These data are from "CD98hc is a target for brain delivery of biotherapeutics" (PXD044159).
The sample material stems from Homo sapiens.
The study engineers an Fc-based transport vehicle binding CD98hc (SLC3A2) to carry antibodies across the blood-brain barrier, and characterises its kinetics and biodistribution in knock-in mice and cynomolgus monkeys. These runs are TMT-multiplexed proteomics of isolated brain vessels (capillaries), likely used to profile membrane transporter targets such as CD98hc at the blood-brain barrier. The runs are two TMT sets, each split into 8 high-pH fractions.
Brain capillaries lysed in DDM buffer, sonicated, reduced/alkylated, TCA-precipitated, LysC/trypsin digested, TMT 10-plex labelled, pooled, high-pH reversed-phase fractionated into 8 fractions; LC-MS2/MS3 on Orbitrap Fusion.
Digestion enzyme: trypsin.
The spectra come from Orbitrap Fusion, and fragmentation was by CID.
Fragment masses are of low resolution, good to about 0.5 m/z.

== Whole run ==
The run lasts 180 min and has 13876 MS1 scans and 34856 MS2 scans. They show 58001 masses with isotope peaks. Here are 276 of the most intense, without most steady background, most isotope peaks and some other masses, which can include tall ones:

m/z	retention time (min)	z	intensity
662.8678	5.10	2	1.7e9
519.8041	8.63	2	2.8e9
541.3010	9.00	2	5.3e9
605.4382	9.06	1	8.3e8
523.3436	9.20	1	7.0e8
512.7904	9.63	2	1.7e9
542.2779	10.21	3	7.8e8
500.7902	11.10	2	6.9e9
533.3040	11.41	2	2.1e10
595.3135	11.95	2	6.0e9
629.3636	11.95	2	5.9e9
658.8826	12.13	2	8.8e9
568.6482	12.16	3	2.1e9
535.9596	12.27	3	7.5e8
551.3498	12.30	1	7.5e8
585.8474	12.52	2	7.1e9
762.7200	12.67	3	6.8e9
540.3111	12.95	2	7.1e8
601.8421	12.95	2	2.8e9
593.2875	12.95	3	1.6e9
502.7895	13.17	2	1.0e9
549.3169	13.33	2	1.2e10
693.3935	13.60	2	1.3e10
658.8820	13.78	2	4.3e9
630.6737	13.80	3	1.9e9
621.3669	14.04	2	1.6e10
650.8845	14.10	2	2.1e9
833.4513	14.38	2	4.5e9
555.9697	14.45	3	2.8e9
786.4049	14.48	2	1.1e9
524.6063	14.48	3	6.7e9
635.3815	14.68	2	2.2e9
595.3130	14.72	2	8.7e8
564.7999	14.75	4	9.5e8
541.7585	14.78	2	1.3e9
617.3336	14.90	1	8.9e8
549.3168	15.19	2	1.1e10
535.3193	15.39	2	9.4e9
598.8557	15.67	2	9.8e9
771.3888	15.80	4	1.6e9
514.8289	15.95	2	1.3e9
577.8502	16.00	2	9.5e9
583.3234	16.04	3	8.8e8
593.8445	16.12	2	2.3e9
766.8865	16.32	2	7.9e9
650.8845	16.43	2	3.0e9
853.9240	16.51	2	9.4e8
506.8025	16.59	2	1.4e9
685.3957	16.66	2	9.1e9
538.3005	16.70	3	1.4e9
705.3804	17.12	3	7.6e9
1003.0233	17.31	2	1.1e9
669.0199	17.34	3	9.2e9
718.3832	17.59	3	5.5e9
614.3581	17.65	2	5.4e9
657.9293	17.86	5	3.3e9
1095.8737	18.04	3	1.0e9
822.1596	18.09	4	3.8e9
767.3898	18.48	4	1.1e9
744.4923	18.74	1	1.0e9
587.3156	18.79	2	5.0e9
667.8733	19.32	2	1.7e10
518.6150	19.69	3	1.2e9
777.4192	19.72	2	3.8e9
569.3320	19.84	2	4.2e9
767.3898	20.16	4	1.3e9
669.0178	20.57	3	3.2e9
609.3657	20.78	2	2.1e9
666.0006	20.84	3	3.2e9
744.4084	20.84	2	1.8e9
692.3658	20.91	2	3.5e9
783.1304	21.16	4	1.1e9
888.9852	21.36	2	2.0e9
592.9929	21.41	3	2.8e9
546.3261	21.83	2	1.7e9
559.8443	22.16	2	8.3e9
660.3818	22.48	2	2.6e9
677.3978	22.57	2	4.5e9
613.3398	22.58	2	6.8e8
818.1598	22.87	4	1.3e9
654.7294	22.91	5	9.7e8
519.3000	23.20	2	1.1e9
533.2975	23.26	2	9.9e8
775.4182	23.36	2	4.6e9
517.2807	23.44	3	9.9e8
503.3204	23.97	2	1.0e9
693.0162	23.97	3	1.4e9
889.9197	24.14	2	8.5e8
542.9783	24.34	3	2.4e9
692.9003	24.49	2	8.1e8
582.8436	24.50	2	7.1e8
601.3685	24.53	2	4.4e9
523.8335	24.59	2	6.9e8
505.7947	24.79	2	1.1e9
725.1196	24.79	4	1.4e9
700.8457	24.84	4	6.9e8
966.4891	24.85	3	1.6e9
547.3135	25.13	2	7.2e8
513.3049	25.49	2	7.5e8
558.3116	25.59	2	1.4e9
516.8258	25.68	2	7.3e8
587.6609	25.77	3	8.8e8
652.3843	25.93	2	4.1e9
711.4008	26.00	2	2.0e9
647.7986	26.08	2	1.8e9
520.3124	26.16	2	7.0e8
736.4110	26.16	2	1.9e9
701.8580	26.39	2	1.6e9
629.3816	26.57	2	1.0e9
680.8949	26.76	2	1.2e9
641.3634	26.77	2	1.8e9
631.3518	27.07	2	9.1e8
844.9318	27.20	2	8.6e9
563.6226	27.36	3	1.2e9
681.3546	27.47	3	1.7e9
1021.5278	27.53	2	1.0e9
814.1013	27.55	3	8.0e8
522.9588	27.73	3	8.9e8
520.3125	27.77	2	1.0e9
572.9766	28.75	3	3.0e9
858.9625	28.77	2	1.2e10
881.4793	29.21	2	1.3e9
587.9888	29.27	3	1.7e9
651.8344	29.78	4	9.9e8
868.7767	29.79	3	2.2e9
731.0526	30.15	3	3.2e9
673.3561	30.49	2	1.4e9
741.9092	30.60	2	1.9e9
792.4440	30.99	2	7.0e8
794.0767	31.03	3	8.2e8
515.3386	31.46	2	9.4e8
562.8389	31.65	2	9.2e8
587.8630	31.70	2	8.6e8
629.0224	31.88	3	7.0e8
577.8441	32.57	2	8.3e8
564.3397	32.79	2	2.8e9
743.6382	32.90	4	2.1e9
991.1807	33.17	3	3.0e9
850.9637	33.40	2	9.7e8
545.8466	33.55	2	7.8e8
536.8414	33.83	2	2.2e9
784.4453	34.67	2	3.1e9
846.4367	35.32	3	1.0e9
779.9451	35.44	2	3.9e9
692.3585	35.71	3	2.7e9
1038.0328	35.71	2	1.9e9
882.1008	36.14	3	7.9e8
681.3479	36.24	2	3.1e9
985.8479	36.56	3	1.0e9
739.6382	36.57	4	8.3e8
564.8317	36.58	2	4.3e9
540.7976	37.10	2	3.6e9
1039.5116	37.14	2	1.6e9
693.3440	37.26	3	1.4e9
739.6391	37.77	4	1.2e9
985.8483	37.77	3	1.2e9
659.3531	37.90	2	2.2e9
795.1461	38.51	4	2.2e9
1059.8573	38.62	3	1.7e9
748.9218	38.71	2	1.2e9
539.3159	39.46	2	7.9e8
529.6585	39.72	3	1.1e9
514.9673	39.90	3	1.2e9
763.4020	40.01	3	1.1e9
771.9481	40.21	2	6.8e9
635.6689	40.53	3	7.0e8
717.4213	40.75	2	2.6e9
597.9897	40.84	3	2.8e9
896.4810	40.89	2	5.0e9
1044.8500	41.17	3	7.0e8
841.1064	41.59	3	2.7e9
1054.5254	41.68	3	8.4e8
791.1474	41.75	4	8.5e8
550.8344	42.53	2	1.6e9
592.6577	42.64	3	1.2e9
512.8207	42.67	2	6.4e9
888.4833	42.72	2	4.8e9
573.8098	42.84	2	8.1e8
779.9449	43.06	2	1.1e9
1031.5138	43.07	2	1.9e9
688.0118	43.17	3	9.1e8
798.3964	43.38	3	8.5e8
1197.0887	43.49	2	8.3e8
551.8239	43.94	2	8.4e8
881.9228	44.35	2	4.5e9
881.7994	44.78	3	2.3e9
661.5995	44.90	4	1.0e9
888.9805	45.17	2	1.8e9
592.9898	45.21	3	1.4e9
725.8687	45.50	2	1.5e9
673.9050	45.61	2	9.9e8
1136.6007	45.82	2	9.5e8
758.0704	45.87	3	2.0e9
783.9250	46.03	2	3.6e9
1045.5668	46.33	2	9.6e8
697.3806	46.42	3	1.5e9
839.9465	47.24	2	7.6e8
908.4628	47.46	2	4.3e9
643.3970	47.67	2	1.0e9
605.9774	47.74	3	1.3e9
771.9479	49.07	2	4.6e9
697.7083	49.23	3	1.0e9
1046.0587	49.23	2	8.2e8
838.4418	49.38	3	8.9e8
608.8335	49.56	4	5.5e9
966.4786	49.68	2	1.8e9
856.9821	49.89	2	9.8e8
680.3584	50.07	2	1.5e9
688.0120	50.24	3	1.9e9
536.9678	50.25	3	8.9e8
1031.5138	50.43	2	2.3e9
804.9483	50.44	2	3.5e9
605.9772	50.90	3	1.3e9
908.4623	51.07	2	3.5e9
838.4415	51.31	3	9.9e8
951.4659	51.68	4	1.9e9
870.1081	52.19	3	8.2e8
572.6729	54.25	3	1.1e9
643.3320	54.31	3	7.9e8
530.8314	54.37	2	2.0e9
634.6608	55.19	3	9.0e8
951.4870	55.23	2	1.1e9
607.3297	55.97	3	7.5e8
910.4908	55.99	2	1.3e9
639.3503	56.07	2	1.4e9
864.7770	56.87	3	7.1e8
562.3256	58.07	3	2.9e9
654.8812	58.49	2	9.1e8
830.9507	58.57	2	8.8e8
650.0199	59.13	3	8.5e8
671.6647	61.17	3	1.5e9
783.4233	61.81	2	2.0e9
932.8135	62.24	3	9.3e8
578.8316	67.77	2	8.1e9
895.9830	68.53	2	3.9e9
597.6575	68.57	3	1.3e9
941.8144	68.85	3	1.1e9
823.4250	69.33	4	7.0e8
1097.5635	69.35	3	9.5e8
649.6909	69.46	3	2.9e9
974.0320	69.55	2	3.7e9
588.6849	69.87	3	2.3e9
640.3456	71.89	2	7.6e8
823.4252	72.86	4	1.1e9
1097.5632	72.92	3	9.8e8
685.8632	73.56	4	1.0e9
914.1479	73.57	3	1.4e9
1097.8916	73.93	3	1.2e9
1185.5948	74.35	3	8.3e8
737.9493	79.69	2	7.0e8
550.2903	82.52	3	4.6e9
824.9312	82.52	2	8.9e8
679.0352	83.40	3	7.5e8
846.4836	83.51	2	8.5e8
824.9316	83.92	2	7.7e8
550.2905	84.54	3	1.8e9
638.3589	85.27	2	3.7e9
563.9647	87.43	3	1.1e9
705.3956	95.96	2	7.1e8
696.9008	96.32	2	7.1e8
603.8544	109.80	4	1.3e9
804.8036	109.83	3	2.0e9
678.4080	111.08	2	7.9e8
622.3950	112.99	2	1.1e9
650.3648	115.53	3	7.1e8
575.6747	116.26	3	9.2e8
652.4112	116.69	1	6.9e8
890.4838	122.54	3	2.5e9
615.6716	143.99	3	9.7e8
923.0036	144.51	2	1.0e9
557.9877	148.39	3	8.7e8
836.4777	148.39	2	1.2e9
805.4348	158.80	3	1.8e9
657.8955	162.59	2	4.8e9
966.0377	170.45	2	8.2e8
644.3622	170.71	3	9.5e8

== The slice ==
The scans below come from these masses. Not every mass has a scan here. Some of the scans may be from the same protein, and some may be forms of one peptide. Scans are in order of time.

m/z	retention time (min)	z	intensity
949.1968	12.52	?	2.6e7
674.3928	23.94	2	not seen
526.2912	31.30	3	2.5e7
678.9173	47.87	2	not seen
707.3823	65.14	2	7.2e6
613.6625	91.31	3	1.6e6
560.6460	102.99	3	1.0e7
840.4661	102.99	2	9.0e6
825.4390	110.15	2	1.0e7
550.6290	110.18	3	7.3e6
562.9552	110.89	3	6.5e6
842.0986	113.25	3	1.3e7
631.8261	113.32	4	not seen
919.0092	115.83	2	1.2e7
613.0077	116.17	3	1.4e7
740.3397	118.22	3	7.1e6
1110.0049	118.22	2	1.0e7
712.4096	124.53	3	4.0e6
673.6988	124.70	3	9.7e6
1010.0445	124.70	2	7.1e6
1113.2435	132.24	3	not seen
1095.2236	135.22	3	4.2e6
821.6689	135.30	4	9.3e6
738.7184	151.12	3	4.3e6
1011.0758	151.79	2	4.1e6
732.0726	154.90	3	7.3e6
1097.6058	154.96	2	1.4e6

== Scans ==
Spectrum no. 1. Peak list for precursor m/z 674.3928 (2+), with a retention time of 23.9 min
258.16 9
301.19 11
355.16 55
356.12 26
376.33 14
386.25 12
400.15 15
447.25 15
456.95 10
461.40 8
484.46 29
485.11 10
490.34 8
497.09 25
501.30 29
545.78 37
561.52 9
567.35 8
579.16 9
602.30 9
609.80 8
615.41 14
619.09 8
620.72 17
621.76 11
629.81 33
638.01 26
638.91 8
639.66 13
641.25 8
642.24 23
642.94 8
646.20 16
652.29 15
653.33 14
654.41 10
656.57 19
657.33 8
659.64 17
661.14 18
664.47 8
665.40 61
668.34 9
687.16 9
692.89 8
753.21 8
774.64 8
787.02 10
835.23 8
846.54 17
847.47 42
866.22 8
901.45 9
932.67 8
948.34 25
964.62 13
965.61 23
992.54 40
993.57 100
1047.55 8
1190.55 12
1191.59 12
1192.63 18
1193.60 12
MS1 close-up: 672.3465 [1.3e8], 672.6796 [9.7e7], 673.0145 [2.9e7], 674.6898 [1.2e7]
Peak identities: 376.33 = y_1, 447.25 = y_2, 847.47 = y_6, 948.34 = y_7, 1047.55 = y_8, 301.19 = b_1, 400.15 = b_2, 501.30 = b_3, 901.45 = b_7, 665.40 = precursor-H2O^2
Top candidate: [TMT6plex]-AVTPSSEAK[TMT6plex]
Confidence in the match: 35%
From: Ataxin-2 (ATXN2, Q99700), if the peptide is right

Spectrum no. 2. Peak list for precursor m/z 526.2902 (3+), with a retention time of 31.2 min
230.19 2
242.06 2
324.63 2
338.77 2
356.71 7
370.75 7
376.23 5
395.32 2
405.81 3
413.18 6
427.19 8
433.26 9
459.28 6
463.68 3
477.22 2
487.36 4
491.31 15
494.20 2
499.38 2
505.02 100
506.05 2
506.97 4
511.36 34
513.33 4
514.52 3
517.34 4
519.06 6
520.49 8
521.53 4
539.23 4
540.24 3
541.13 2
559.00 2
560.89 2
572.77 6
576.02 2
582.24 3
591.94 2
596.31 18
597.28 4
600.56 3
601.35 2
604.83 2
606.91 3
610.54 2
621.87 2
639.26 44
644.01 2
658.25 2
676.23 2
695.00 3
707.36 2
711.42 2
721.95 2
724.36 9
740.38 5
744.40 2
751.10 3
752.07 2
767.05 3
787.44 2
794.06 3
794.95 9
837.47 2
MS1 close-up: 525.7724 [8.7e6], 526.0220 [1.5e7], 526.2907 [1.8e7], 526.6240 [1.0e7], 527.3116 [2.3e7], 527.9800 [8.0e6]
Peak identities: 376.23 = y_1, 433.26 = y_2, 596.31 = y_3, 724.36 = y_4, 837.47 = y_5, 740.38 = b_4, 370.75 = b_4^2, 427.19 = b_5^2, 491.31 = b_6^2, 572.77 = b_7^2, 597.28 = y_3 iso1
Top candidate: [TMT6plex]-EM[Oxidation]PHLQYGK[TMT6plex]
Confidence in the match: 99%
From: Collagen alpha-1(VIII) chain (COL8A1, P27658)

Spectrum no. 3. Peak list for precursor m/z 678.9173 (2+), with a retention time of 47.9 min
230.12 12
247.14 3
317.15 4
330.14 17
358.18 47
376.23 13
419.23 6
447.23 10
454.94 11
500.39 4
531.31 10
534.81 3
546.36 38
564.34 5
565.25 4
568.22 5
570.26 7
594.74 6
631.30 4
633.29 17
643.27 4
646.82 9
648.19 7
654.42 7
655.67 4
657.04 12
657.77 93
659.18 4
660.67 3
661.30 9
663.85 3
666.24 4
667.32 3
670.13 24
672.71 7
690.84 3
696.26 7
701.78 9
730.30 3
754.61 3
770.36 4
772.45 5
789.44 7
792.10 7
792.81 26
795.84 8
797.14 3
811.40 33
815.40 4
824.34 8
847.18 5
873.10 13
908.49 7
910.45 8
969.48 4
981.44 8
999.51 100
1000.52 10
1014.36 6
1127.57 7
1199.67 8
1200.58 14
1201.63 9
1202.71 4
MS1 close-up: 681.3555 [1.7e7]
Peak identities: 376.23 = y_1, 447.23 = y_2, 546.36 = y_3, 661.30 = y_4, 789.44 = y_5, 999.51 = y_7, 500.39 = y_7^2, 358.18 = b_1, 568.22 = b_3, 696.26 = b_4, 811.40 = b_5, 910.45 = b_6, 981.44 = b_7, 643.27 = y_4-H2O, 772.45 = y_5-NH3, 330.14 = a_1, 670.13 = precursor-H2O^2, 1000.52 = y_7 iso1
Top candidate: [TMT6plex]-QPLQDVAK[TMT6plex]
Confidence in the match: 99%
From: Regulator of G-protein signaling 6 (RGS6, P49758)

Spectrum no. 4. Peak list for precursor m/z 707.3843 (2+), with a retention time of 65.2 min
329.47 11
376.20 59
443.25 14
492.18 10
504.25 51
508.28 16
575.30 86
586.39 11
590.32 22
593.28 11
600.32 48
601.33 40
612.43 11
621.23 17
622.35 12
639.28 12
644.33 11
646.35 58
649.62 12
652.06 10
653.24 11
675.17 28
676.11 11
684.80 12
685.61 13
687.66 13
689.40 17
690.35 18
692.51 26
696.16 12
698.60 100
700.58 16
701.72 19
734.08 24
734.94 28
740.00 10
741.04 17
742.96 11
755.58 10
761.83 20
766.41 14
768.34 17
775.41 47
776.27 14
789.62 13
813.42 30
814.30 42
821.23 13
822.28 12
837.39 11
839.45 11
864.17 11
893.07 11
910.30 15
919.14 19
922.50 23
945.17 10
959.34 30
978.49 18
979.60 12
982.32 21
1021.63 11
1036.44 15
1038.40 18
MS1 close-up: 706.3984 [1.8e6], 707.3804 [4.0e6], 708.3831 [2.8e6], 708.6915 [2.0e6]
Peak identities: 376.20 = y_1, 504.25 = y_2, 575.30 = y_3, 646.35 = y_4, 775.41 = y_5, 922.50 = y_6, 1036.44 = y_7, 492.18 = b_4, 639.28 = b_5, 768.34 = b_6, 910.30 = b_8, 1038.40 = b_9, 621.23 = b_5-H2O, 698.60 = precursor-H2O^2, 776.27 = y_5 iso1
Top candidate: YTLNFEAAQK[TMT6plex]
Confidence in the match: 99%
From: Versican core protein (VCAN, P13611)

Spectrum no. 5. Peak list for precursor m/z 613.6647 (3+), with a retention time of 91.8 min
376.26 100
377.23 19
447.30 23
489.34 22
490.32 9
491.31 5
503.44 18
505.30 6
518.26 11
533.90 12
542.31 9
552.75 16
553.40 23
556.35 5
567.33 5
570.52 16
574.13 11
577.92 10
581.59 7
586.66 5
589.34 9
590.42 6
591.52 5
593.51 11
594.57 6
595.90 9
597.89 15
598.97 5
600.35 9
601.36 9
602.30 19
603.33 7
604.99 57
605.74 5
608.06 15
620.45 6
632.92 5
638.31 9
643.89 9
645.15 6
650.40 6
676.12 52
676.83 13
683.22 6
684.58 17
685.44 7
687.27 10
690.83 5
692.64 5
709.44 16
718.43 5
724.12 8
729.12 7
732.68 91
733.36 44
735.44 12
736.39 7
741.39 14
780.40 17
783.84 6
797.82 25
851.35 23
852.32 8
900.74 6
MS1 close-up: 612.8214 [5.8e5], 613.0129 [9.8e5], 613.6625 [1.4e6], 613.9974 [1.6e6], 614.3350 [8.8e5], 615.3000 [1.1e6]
Peak identities: 376.26 = y_1, 489.34 = y_2, 620.45 = y_3, 735.44 = y_4, 518.26 = y_7^2, 604.99 = y_9^2, 741.39 = y_11^2, 503.44 = b_7^2, 676.12 = b_10^2, 732.68 = b_11^2, 377.23 = y_1 iso1, 490.32 = y_2 iso1, 736.39 = y_4 iso1
Top candidate: [TMT6plex]-QLC[Carbamidomethyl]SSAEVDMIK[TMT6plex]
Confidence in the match: 99%
From: Dedicator of cytokinesis protein 9 (DOCK9, Q9BZ29)

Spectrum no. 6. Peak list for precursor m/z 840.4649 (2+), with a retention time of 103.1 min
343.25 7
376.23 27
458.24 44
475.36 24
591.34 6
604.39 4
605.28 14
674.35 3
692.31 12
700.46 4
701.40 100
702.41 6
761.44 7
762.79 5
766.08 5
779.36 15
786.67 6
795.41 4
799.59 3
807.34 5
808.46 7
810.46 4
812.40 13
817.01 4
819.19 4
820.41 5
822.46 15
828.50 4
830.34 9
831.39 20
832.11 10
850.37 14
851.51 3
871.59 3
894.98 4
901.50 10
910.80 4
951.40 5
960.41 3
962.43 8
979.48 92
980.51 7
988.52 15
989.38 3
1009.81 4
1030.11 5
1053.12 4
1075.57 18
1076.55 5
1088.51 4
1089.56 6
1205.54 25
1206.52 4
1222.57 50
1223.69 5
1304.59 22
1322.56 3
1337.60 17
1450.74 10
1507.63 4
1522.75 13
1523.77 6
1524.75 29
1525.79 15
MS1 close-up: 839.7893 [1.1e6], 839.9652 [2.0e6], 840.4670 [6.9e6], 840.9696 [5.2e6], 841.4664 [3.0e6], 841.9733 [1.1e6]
Peak identities: 376.23 = y_1, 475.36 = y_2, 604.39 = y_3, 701.40 = y_4, 830.34 = y_5, 901.50 = y_6, 988.52 = y_7, 1075.57 = y_8, 1222.57 = y_9, 1337.60 = y_10, 343.25 = b_1, 458.24 = b_2, 605.28 = b_3, 692.31 = b_4, 779.36 = b_5, 850.37 = b_6, 979.48 = b_7, 1205.54 = b_9, 1304.59 = b_10, 812.40 = y_5-H2O, 674.35 = b_4-H2O, 761.44 = b_5-H2O, 962.43 = b_7-NH3, 951.40 = a_7, 831.39 = precursor-H2O^2, 702.41 = y_4 iso1, 851.51 = b_6 iso1, 980.51 = b_7 iso1, 989.38 = y_7 iso1, 1206.52 = b_9 iso1, 1223.69 = y_9 iso1
Top candidate: [TMT6plex]-LDFSSAEPEVK[TMT6plex]
Confidence in the match: 99%
From: Dedicator of cytokinesis protein 9 (DOCK9, Q9BZ29)

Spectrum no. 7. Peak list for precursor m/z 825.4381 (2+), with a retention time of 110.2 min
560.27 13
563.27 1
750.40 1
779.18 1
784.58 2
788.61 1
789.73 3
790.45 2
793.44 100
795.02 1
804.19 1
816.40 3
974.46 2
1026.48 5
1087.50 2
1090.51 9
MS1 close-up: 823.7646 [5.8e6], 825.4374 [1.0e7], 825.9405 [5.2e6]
Peak identities: 560.27 = y_5, 563.27 = b_3, 1090.51 = b_8, 816.40 = precursor-H2O^2
Top candidate: [TMT6plex]-GM[Oxidation]ELSVLDSLNAR
Confidence in the match: 90%
From: AP-3 complex subunit delta-1 (AP3D1, O14617)

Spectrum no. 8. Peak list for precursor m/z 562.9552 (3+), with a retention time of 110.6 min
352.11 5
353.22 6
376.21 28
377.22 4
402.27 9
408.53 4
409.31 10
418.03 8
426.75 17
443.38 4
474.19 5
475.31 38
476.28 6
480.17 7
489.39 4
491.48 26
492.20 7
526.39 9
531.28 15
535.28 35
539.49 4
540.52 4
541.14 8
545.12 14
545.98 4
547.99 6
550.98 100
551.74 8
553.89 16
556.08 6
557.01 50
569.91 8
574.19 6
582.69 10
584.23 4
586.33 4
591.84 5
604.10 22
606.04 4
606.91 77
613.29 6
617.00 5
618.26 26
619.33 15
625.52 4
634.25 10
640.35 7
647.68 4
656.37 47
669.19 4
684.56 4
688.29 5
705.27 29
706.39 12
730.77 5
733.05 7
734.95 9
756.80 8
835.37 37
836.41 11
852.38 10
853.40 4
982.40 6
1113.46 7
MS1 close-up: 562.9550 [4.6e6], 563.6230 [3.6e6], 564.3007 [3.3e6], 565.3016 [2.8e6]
Peak identities: 402.27 = y_3, 531.28 = y_4, 618.26 = y_5, 705.27 = y_6, 353.22 = y_6^2, 852.38 = y_7, 426.75 = y_7^2, 491.48 = y_8^2, 835.37 = b_5, 982.40 = b_6, 756.80 = b_11^2, 634.25 = b_9-H2O^2, 526.39 = b_7-H2O^2 or y_9-NH3^2, 557.01 = precursor-H2O^3, 836.41 = b_5 iso1, 853.40 = y_7 iso1
Top candidate: [TMT6plex]-FLESEFSSENLR
Confidence in the match: 99%
From: Regulator of G-protein signaling 6 (RGS6, P49758) (or a close relative)

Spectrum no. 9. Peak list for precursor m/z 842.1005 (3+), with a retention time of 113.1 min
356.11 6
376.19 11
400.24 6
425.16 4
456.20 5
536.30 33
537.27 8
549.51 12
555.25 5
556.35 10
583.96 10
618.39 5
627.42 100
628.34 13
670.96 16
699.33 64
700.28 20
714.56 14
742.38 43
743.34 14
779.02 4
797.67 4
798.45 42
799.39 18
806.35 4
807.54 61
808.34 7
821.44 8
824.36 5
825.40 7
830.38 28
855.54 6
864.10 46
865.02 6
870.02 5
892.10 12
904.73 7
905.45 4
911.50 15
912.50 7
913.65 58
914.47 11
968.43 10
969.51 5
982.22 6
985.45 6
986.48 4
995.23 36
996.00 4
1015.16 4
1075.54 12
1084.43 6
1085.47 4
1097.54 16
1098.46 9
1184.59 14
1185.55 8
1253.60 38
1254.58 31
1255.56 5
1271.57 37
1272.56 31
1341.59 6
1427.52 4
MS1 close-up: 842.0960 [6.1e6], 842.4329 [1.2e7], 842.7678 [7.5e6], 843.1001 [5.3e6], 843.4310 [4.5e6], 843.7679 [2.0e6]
Peak identities: 376.19 = y_1, 536.30 = y_2, 699.33 = y_3, 798.45 = y_4, 911.50 = y_5, 456.20 = y_5^2, 1253.60 = y_8, 670.96 = y_9^2, 714.56 = y_10^2, 779.02 = y_11^2, 892.10 = y_13^2, 400.24 = b_2, 556.35 = b_4, 627.42 = b_5, 742.38 = b_6, 968.43 = b_8, 1097.54 = b_9, 549.51 = b_9^2, 1184.59 = b_10, 1271.57 = b_11, 807.54 = b_14^2, 864.10 = b_15^2, 913.65 = b_16^2, 995.23 = b_17^2, 821.44 = b_7-H2O, 583.96 = b_10-H2O^2, 537.27 = y_2 iso1, 628.34 = b_5 iso1, 700.28 = y_3 iso1, 743.34 = b_6 iso1, 799.39 = y_4 iso1, 912.50 = y_5 iso1, 969.51 = b_8 iso1, 1098.46 = b_9 iso1, 1185.55 = b_10 iso1, 1254.58 = y_8 iso1, 1272.56 = b_11 iso1
Top candidate: [TMT6plex]-AVGVADPEESSPNMIVYC[Carbamidomethyl]K[TMT6plex]
Confidence in the match: 99%
From: Regulator of G-protein signaling 6 (RGS6, P49758)

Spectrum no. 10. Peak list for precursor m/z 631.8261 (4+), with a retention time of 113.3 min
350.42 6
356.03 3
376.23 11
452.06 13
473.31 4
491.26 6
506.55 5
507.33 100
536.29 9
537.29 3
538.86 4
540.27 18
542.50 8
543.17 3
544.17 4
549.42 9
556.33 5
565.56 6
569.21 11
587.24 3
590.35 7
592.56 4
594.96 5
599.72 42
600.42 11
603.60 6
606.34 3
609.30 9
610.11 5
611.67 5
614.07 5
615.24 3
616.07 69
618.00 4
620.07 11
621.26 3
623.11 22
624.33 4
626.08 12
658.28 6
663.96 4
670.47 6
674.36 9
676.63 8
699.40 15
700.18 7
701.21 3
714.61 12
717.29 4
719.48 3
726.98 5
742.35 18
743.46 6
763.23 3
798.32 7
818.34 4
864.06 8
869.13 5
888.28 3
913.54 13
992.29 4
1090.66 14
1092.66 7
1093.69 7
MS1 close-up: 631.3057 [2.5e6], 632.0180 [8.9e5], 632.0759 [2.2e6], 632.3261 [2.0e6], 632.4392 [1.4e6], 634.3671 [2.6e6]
Same neutral mass as scan 9, at another charge and at about the same time. Shared peaks include scan 9's b_4, b_6, b_9^2, b_16^2, y_1, y_2, y_3 and y_10^2.
Peak identities: 376.23 = y_1, 536.29 = y_2, 699.40 = y_3, 714.61 = y_10^2, 556.33 = b_4, 742.35 = b_6, 549.42 = b_9^2, 913.54 = b_16^2, 609.30 = b_5-H2O, 540.27 = b_9-H2O^2, 537.29 = y_2 iso1, 610.11 = b_5-H2O iso1, 743.46 = b_6 iso1
Top candidate: [TMT6plex]-AVGVADPEESSPNMIVYC[Carbamidomethyl]K[TMT6plex]
Confidence in the match: 90%
From: Regulator of G-protein signaling 6 (RGS6, P49758)

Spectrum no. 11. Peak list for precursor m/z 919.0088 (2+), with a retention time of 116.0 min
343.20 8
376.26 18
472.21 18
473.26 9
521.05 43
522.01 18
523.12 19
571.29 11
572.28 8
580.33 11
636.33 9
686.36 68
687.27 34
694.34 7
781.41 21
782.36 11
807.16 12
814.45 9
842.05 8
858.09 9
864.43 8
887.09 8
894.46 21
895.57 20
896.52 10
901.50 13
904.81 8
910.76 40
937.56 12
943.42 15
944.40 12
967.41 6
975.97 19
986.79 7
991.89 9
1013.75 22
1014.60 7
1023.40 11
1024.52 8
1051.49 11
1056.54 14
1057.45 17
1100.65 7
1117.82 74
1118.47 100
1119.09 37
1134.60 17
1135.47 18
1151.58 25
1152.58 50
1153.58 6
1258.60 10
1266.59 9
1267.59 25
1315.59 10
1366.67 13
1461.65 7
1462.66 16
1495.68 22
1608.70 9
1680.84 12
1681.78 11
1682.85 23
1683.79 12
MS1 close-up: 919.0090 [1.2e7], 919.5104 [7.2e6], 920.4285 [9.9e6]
Peak identities: 376.26 = y_1, 580.33 = y_3, 694.34 = y_4, 781.41 = y_5, 894.46 = y_6, 1023.40 = y_7, 1151.58 = y_8, 1266.59 = y_9, 343.20 = b_1, 472.21 = b_2, 571.29 = b_3, 686.36 = b_4, 814.45 = b_5, 943.42 = b_6, 1056.54 = b_7, 1461.65 = b_11, 1134.60 = y_8-NH3, 687.27 = b_4 iso1, 782.36 = y_5 iso1, 1024.52 = y_7 iso1
Top candidate: [TMT6plex]-LEVDQELSNGFK[TMT6plex]
Confidence in the match: 99%
From: Torsin-1A-interacting protein 1 (TOR1AIP1, Q5JTV8)

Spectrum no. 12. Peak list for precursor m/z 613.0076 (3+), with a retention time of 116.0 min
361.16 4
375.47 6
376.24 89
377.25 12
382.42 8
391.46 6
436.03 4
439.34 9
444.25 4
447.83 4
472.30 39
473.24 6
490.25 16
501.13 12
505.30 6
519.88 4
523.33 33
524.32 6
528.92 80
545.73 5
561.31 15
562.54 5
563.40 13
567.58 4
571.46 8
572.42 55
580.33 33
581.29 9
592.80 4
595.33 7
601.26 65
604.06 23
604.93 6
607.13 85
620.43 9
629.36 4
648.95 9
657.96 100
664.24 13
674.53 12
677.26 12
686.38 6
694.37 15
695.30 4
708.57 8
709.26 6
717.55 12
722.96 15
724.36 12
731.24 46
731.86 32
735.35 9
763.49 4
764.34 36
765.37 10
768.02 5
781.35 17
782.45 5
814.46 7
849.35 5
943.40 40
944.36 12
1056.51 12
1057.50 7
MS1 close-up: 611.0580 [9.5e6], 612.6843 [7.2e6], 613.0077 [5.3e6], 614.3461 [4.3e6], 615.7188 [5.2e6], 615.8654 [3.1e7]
Same neutral mass as scan 11, at another charge and at about the same time. The peaks in common include scan 11's b_4, b_5, b_6, b_7, y_1, y_3, y_4 and y_5.
Peak identities: 376.24 = y_1, 523.33 = y_2, 580.33 = y_3, 694.37 = y_4, 781.35 = y_5, 447.83 = y_6^2, 571.46 = b_3, 686.38 = b_4, 814.46 = b_5, 943.40 = b_6, 1056.51 = b_7, 528.92 = b_7^2, 572.42 = b_8^2, 629.36 = b_9^2, 657.96 = b_10^2, 731.24 = b_11^2, 505.30 = y_2-H2O, 677.26 = y_4-NH3, 763.49 = y_5-H2O, 764.34 = y_5-NH3, 674.53 = y_10-H2O^2, 519.88 = b_7-H2O^2, 620.43 = b_9-H2O^2, 648.95 = b_10-H2O^2, 444.25 = a_2, 472.30 = b_2 or b_6^2, 563.40 = b_8-H2O^2 or y_3-NH3, 607.13 = precursor-H2O^3, 377.25 = y_1 iso1, 524.32 = y_2 iso1, 581.29 = y_3 iso1, 695.30 = y_4 iso1, 765.37 = y_5-NH3 iso1, 782.45 = y_5 iso1, 944.36 = b_6 iso1, 1057.50 = b_7 iso1
Top candidate: [TMT6plex]-LEVDQELSNGFK[TMT6plex]
Confidence in the match: 99%
From: Torsin-1A-interacting protein 1 (TOR1AIP1, Q5JTV8)

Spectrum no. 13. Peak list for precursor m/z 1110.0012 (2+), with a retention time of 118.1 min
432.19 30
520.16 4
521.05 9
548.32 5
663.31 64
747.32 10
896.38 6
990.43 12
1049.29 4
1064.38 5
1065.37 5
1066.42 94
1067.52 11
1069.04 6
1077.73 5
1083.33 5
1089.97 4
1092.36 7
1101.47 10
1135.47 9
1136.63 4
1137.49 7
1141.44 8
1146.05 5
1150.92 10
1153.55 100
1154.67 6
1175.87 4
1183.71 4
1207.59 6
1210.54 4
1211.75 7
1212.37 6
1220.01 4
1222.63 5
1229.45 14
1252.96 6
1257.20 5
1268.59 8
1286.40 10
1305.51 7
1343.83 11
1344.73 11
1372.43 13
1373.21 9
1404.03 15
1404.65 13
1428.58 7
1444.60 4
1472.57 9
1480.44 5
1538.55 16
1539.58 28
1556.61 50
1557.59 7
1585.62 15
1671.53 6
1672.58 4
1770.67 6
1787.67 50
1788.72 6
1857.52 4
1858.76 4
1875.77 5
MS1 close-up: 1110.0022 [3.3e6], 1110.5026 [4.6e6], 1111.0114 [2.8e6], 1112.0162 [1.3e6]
Peak identities: 432.19 = y_4, 747.32 = y_7, 990.43 = y_9, 1153.55 = y_10, 1428.58 = y_12, 1556.61 = y_13, 1671.53 = y_14, 1875.77 = y_16, 548.32 = b_3, 663.31 = b_4, 1066.42 = b_7, 1229.45 = b_8, 1286.40 = b_9, 1472.57 = b_10, 1585.62 = b_11, 1787.67 = b_13, 1135.47 = y_10-H2O, 1538.55 = y_13-H2O, 1539.58 = y_13-NH3, 1049.29 = b_7-NH3, 1212.37 = b_8-NH3, 1770.67 = b_13-NH3, 520.16 = a_3, 1444.60 = a_10, 1067.52 = b_7 iso1, 1136.63 = y_10-H2O iso1, 1154.67 = y_10 iso1, 1788.72 = b_13 iso1
Top candidate: [TMT6plex]-NGFDQC[Carbamidomethyl]DYGWLSDASVR
Confidence in the match: 99%
From: Versican core protein (VCAN, P13611)

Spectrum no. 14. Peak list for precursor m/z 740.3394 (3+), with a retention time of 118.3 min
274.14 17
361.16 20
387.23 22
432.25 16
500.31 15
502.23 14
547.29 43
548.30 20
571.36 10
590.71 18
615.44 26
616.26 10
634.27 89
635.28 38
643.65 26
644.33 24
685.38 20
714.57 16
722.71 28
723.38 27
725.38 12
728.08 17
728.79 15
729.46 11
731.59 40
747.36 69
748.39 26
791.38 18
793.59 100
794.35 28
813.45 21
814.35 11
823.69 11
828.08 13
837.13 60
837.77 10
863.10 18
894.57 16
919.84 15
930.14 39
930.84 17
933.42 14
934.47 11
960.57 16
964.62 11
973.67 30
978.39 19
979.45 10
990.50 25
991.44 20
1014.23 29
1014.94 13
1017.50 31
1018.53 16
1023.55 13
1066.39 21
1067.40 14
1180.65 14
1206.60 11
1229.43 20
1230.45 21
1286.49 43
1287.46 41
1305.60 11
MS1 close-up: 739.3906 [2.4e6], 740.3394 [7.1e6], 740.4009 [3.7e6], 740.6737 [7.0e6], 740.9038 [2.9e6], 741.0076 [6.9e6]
The same neutral mass as scan 13, at another charge and at about the same time. The peaks in common include that scan's b_7, b_8, b_9, y_4, y_7 and y_9.
Peak identities: 274.14 = y_2, 361.16 = y_3, 432.25 = y_4, 547.29 = y_5, 634.27 = y_6, 747.36 = y_7, 990.50 = y_9, 791.38 = b_5, 1066.39 = b_7, 1229.43 = b_8, 615.44 = b_8^2, 1286.49 = b_9, 643.65 = b_9^2, 793.59 = b_11^2, 837.13 = b_12^2, 894.57 = b_13^2, 930.14 = b_14^2, 973.67 = b_15^2, 964.62 = b_15-H2O^2, 933.42 = y_8 or b_6-H2O, 635.28 = y_6 iso1, 748.39 = y_7 iso1, 991.44 = y_9 iso1, 1067.40 = b_7 iso1, 1287.46 = b_9 iso1
Top candidate: [TMT6plex]-NGFDQC[Carbamidomethyl]DYGWLSDASVR
Confidence in the match: 99%
From: Versican core protein (VCAN, P13611)

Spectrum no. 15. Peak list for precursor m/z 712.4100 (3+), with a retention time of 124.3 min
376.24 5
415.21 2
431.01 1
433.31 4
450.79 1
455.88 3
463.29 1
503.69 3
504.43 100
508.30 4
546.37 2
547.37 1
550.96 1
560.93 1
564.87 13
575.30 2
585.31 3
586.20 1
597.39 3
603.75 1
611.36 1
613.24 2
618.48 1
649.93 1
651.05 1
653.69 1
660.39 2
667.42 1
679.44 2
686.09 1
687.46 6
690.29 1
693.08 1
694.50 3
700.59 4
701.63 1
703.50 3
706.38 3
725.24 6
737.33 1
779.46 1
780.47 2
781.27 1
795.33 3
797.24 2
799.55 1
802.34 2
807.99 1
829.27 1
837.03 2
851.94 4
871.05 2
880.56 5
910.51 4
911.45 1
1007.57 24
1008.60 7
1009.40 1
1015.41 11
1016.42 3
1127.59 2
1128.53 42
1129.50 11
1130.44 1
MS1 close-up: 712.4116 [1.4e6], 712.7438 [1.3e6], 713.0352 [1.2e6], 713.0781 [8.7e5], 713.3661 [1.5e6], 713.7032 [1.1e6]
Peak identities: 376.24 = y_1, 433.31 = y_2, 546.37 = y_3, 910.51 = y_7, 455.88 = y_7^2, 1007.57 = y_8, 504.43 = y_8^2, 585.31 = b_4, 1015.41 = b_8, 508.30 = b_8^2, 1128.53 = b_9, 564.87 = b_9^2, 613.24 = b_10^2, 795.33 = b_14^2, 851.94 = b_15^2, 880.56 = b_16^2, 547.37 = y_3 iso1, 586.20 = b_4 iso1, 911.45 = y_7 iso1, 1008.60 = y_8 iso1, 1016.42 = b_8 iso1, 1129.50 = b_9 iso1
Top candidate: [TMT6plex]-GNAIDEADIPPPVAIGK[TMT6plex]
Confidence in the match: 99%
From: Coiled-coil and C2 domain-containing protein 1A (CC2D1A, Q6P1N0)

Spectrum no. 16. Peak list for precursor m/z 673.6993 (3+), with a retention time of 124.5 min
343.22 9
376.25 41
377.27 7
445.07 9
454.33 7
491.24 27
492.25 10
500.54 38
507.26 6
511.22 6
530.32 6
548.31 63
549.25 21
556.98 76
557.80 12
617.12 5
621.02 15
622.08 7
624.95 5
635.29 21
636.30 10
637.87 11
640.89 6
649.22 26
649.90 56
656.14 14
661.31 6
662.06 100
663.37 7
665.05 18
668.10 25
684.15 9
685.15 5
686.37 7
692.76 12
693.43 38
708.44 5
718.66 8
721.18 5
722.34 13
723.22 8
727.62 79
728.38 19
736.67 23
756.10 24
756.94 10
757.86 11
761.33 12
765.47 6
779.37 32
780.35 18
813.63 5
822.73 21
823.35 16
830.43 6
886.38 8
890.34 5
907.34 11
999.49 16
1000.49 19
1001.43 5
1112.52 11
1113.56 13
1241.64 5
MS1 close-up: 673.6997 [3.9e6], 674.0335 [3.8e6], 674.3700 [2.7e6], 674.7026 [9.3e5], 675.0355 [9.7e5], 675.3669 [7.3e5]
Peak identities: 376.25 = y_1, 491.24 = y_2, 548.31 = y_3, 635.29 = y_4, 722.34 = y_5, 779.37 = y_6, 907.34 = y_7, 454.33 = y_7^2, 511.22 = y_8^2, 661.31 = y_11^2, 343.22 = b_1, 886.38 = b_6, 999.49 = b_7, 500.54 = b_7^2, 1112.52 = b_8, 556.98 = b_8^2, 621.02 = b_9^2, 649.22 = b_10^2, 692.76 = b_11^2, 736.67 = b_12^2, 530.32 = y_3-H2O, 761.33 = y_6-H2O, 727.62 = b_12-H2O^2, 756.10 = b_13-H2O^2, 377.27 = y_1 iso1, 492.25 = y_2 iso1, 549.25 = y_3 iso1, 636.30 = y_4 iso1, 780.35 = y_6 iso1
Top candidate: [TMT6plex]-LPEEMGLLQGSSGDK[TMT6plex]
Confidence in the match: 99%
From: Cell surface glycoprotein MUC18 (MCAM, P43121)

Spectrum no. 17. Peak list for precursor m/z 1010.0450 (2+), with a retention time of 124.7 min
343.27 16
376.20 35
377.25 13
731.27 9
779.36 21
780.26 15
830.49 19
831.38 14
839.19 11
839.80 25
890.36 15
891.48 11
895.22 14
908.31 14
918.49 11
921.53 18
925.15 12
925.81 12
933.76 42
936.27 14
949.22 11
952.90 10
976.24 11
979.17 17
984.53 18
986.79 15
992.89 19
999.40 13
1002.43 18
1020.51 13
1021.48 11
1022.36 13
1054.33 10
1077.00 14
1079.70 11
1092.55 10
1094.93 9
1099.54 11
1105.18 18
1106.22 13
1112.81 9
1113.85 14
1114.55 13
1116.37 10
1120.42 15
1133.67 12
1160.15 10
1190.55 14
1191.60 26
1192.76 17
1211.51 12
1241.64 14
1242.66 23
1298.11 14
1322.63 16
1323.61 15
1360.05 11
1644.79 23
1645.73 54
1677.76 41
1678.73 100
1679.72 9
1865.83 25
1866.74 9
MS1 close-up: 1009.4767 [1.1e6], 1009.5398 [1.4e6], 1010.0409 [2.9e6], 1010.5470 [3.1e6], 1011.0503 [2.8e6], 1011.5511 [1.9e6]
Same neutral mass as scan 16, at another charge and at about the same time. Recurring here: scan 16's b_1, b_7, y_1 and y_6.
Peak identities: 376.20 = y_1, 779.36 = y_6, 1020.51 = y_8, 1133.67 = y_9, 1190.55 = y_10, 839.19 = y_14^2, 343.27 = b_1, 999.40 = b_7, 890.36 = y_7-NH3, 1002.43 = y_8-H2O
Top candidate: [TMT6plex]-LPEEMGLLQGSSGDK[TMT6plex]
Confidence in the match: 99%
From: Cell surface glycoprotein MUC18 (MCAM, P43121)

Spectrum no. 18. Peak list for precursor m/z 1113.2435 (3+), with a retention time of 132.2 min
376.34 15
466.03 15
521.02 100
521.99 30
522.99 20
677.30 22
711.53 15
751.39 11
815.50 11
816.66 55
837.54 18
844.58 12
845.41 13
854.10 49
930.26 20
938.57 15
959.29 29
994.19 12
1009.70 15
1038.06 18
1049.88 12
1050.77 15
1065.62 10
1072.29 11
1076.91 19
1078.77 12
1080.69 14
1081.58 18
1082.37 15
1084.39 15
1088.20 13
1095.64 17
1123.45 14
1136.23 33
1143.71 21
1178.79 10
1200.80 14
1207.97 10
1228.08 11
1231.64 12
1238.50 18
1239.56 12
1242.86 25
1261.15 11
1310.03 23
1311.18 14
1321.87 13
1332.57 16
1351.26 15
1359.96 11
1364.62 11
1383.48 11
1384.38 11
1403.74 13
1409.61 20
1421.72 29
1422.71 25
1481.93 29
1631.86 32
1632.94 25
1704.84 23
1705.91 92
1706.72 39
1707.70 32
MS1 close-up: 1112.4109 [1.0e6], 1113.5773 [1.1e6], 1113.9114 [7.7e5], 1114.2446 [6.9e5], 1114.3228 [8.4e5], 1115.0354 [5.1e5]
Peak identities: 376.34 = y_1, 677.30 = y_4, 1123.45 = y_8, 1238.50 = y_9, 854.10 = y_13^2, 959.29 = y_15^2, 1009.70 = y_16^2, 815.50 = b_3, 1421.72 = b_8, 711.53 = b_8^2, 1631.86 = b_10, 816.66 = b_10^2, 994.19 = b_13^2, 1050.77 = b_14^2, 1143.71 = b_16^2, 1200.80 = b_17^2, 1359.96 = b_20^2, 1481.93 = b_22^2, 1403.74 = b_8-H2O, 1239.56 = y_9 iso1, 1422.71 = b_8 iso1, 1632.94 = b_10 iso1
Top candidate: [TMT6plex]-K[TMT6plex]LDDYLNTPLPEEIDANTC[Carbamidomethyl]GEDK[TMT6plex]
Confidence in the match: 99%
From: Chloride intracellular channel protein 5 (CLIC5, Q9NZA1)

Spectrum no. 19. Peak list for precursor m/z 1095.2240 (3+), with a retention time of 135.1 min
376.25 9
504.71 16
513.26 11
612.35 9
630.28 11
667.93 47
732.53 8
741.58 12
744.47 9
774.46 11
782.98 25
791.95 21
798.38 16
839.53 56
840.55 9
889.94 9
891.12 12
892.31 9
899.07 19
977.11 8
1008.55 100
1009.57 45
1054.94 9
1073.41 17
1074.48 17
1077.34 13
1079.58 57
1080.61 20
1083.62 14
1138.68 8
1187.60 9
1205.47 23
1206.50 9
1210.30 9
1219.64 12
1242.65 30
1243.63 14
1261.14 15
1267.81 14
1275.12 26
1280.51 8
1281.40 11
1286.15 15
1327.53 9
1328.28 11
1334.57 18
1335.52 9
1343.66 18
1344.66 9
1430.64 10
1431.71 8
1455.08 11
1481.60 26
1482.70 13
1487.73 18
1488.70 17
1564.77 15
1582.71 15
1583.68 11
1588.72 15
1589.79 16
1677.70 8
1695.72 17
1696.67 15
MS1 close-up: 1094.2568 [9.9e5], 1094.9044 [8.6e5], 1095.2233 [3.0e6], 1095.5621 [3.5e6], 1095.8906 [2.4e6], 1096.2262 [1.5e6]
Peak identities: 376.25 = y_1, 513.26 = y_2, 612.35 = y_3, 798.38 = y_5, 1008.55 = y_7, 504.71 = y_7^2, 1079.58 = y_8, 1242.65 = y_9, 1343.66 = y_10, 1430.64 = y_11, 1487.73 = y_12, 744.47 = y_12^2, 1588.72 = y_13, 630.28 = b_4, 1205.47 = b_9, 1334.57 = b_10, 667.93 = b_10^2, 1481.60 = b_11, 1582.71 = b_12, 1695.72 = b_13, 899.07 = b_14^2, 1138.68 = b_19^2, 1455.08 = b_25^2, 1073.41 = b_8-H2O, 1677.70 = b_13-H2O, 839.53 = b_13-H2O^2, 889.94 = b_14-H2O^2, 1327.53 = y_22^2 or b_23-H2O^2, 1009.57 = y_7 iso1, 1080.61 = y_8 iso1, 1206.50 = b_9 iso1, 1335.52 = b_10 iso1, 1344.66 = y_10 iso1, 1431.71 = y_11 iso1, 1482.70 = b_11 iso1, 1488.70 = y_12 iso1, 1583.68 = b_12 iso1, 1589.79 = y_13 iso1, 1696.67 = b_13 iso1
Top candidate: [TMT6plex]-VEGDTC[Carbamidomethyl]SLNEFTITGSTYAPIGEVHK[TMT6plex]
Confidence in the match: 99%
From: Sarcoplasmic/endoplasmic reticulum calcium ATPase 2 (ATP2A2, P16615)

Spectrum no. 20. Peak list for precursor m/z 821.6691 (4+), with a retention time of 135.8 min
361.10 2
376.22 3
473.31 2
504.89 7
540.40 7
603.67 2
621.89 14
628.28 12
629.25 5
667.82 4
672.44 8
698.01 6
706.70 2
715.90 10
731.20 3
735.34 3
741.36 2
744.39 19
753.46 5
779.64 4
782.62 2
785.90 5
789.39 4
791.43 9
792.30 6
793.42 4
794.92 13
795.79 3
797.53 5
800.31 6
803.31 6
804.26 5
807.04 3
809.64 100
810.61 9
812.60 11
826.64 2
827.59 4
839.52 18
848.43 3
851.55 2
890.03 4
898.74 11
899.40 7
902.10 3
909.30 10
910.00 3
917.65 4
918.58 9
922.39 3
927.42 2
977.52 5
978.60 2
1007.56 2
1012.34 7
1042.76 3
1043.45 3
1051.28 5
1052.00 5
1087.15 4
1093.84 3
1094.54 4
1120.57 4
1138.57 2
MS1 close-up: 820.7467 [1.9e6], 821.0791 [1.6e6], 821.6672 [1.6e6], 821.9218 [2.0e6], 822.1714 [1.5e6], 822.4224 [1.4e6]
The same neutral mass as scan 19, in a different charge state. Recurring here: that scan's b_14^2, y_1 and y_12^2.
Peak identities: 376.22 = y_1, 621.89 = y_9^2, 715.90 = y_11^2, 744.39 = y_12^2, 794.92 = y_13^2, 851.55 = y_14^2, 902.10 = y_15^2, 898.74 = b_14^2, 839.52 = b_13-H2O^2, 918.58 = b_15-H2O^2
Top candidate: [TMT6plex]-VEGDTC[Carbamidomethyl]SLNEFTITGSTYAPIGEVHK[TMT6plex]
Confidence in the match: 99%
From: Sarcoplasmic/endoplasmic reticulum calcium ATPase 2 (ATP2A2, P16615)

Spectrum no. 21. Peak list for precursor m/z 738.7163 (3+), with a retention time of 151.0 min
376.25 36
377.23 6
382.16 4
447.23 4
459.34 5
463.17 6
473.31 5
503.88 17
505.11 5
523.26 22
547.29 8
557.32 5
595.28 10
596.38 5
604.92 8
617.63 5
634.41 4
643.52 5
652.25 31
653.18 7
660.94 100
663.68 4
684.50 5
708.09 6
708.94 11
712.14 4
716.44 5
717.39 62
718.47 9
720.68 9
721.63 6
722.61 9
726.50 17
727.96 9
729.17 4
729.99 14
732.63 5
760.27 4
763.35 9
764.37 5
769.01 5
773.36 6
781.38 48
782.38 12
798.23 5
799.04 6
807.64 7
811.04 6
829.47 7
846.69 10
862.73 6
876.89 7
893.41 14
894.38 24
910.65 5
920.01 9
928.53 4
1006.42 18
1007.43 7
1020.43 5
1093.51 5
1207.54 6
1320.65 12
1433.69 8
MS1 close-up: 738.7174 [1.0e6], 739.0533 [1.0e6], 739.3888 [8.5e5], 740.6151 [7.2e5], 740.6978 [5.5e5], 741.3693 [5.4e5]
Peak identities: 376.25 = y_1, 523.26 = y_2, 652.25 = y_3, 781.38 = y_4, 894.38 = y_5, 604.92 = y_8^2, 893.41 = b_6, 1006.42 = b_7, 503.88 = b_7^2, 1093.51 = b_8, 547.29 = b_8^2, 1207.54 = b_9, 1320.65 = b_10, 660.94 = b_10^2, 1433.69 = b_11, 717.39 = b_11^2, 846.69 = b_13^2, 920.01 = b_14^2, 763.35 = y_4-H2O, 595.28 = b_9-H2O^2, 377.23 = y_1 iso1, 653.18 = y_3 iso1, 782.38 = y_4 iso1
Top candidate: [TMT6plex]-C[Carbamidomethyl]SDSTLLSNLLEEM[Oxidation]K[TMT6plex]
Confidence in the match: 99%
From: AP-3 complex subunit delta-1 (AP3D1, O14617)

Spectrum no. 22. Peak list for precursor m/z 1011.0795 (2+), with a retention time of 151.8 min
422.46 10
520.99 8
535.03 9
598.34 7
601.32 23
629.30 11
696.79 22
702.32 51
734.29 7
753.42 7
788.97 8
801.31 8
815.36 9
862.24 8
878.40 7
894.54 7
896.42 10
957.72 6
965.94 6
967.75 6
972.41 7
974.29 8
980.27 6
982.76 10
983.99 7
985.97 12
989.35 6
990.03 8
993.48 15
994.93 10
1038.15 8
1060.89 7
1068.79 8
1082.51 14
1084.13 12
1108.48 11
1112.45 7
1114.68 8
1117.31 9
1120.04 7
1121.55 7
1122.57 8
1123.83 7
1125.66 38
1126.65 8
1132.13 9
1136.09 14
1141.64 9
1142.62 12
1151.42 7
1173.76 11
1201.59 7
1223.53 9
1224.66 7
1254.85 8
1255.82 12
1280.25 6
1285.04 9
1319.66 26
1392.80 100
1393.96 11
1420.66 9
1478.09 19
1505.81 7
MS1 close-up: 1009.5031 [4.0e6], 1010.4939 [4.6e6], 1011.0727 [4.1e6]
Peak identities: 601.32 = y_3, 702.32 = y_4, 1125.66 = y_8, 1392.80 = y_11, 696.79 = y_11^2, 1505.81 = y_12, 753.42 = y_12^2, 788.97 = y_13^2, 629.30 = b_6, 896.42 = b_9, 1319.66 = b_13, 1420.66 = b_14, 878.40 = b_9-H2O, 993.48 = b_10-NH3, 1126.65 = y_8 iso1, 1393.96 = y_11 iso1
Top candidate: DESLALPAVNPLVTPQK[TMT6plex]
Confidence in the match: 99%
From: Dedicator of cytokinesis protein 9 (DOCK9, Q9BZ29)

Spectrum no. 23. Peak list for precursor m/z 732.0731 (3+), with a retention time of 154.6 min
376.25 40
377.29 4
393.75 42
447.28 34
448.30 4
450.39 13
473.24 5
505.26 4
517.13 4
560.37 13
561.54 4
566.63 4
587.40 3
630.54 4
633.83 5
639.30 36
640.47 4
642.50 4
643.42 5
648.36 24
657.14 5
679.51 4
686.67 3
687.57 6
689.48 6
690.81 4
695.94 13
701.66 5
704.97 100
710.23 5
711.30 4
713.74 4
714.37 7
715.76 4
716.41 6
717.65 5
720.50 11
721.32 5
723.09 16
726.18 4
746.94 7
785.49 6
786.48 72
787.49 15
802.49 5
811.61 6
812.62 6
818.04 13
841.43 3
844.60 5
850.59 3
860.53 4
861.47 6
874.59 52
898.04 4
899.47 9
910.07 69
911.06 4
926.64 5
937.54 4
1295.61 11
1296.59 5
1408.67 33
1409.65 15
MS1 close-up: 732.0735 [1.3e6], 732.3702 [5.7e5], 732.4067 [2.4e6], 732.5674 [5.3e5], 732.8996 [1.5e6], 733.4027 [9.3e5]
Peak identities: 376.25 = y_1, 447.28 = y_2, 560.37 = y_3, 786.48 = y_5, 393.75 = y_5^2, 899.47 = y_6, 450.39 = y_6^2, 926.64 = y_16^2, 1295.61 = b_11, 648.36 = b_11^2, 1408.67 = b_12, 704.97 = b_12^2, 818.04 = b_14^2, 874.59 = b_15^2, 910.07 = b_16^2, 639.30 = b_11-H2O^2, 695.94 = b_12-H2O^2, 377.29 = y_1 iso1, 448.30 = y_2 iso1, 561.54 = y_3 iso1, 787.49 = y_5 iso1, 1296.59 = b_11 iso1, 1409.65 = b_12 iso1
Top candidate: [TMT6plex]-LEGSGSGLDSYLPELAK[TMT6plex]
Confidence in the match: 99%
From: Dedicator of cytokinesis protein 9 (DOCK9, Q9BZ29)

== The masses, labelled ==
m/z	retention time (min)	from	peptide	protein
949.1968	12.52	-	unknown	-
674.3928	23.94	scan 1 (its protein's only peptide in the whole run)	[TMT6plex]-AVTPSSEAK[TMT6plex] (only a guess)	ATXN2, if the peptide is right (rests on one peptide)
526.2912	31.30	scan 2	[TMT6plex]-EM[Oxidation]PHLQYGK[TMT6plex]	COL8A1
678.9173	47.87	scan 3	[TMT6plex]-QPLQDVAK[TMT6plex]	RGS6
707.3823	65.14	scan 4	YTLNFEAAQK[TMT6plex]	VCAN
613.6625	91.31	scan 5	[TMT6plex]-QLC[Carbamidomethyl]SSAEVDMIK[TMT6plex]	DOCK9
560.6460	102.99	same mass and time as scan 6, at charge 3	[TMT6plex]-LDFSSAEPEVK[TMT6plex]	DOCK9
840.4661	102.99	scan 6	[TMT6plex]-LDFSSAEPEVK[TMT6plex]	DOCK9
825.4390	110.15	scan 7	[TMT6plex]-GM[Oxidation]ELSVLDSLNAR	AP3D1
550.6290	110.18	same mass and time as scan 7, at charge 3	[TMT6plex]-GM[Oxidation]ELSVLDSLNAR	AP3D1
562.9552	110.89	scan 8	[TMT6plex]-FLESEFSSENLR	RGS6 (or a close relative)
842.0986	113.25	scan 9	[TMT6plex]-AVGVADPEESSPNMIVYC[Carbamidomethyl]K[TMT6plex]	RGS6
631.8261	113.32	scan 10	[TMT6plex]-AVGVADPEESSPNMIVYC[Carbamidomethyl]K[TMT6plex]	RGS6
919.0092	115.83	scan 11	[TMT6plex]-LEVDQELSNGFK[TMT6plex]	TOR1AIP1
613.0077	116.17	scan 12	[TMT6plex]-LEVDQELSNGFK[TMT6plex]	TOR1AIP1
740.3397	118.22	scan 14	[TMT6plex]-NGFDQC[Carbamidomethyl]DYGWLSDASVR	VCAN
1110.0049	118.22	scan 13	[TMT6plex]-NGFDQC[Carbamidomethyl]DYGWLSDASVR	VCAN
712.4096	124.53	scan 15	[TMT6plex]-GNAIDEADIPPPVAIGK[TMT6plex]	CC2D1A
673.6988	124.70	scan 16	[TMT6plex]-LPEEMGLLQGSSGDK[TMT6plex]	MCAM
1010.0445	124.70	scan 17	[TMT6plex]-LPEEMGLLQGSSGDK[TMT6plex]	MCAM
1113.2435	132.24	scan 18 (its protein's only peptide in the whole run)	[TMT6plex]-K[TMT6plex]LDDYLNTPLPEEIDANTC[Carbamidomethyl]GEDK[TMT6plex]	CLIC5 (rests on one peptide)
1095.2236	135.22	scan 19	[TMT6plex]-VEGDTC[Carbamidomethyl]SLNEFTITGSTYAPIGEVHK[TMT6plex]	ATP2A2
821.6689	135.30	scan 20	[TMT6plex]-VEGDTC[Carbamidomethyl]SLNEFTITGSTYAPIGEVHK[TMT6plex]	ATP2A2
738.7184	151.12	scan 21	[TMT6plex]-C[Carbamidomethyl]SDSTLLSNLLEEM[Oxidation]K[TMT6plex]	AP3D1
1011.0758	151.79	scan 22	DESLALPAVNPLVTPQK[TMT6plex]	DOCK9
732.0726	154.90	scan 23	[TMT6plex]-LEGSGSGLDSYLPELAK[TMT6plex]	DOCK9
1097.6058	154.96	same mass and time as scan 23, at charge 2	[TMT6plex]-LEGSGSGLDSYLPELAK[TMT6plex]	DOCK9

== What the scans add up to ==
- Scans 3, 8, 9 and 10: 3 peptides of Regulator of G-protein signaling 6 (RGS6, P49758). These scans cover residues 10-28, 353-364 and 375-382 of its 472 residues. 1 of the peptides could also come from a close relative.
- Scans 4, 13 and 14: 2 peptides of Versican core protein (VCAN, P13611). These scans cover residues 161-170 and 289-305 of its 3396 residues.
- Scans 5, 6, 22 and 23: 4 peptides of Dedicator of cytokinesis protein 9 (DOCK9, Q9BZ29). These scans cover residues 305-321, 348-358, 1198-1214 and 1964-1975 of its 2069 residues.
- Scans 7 and 21: 2 peptides of AP-3 complex subunit delta-1 (AP3D1, O14617). These scans cover residues 963-975 and 1133-1147 of its 1153 residues.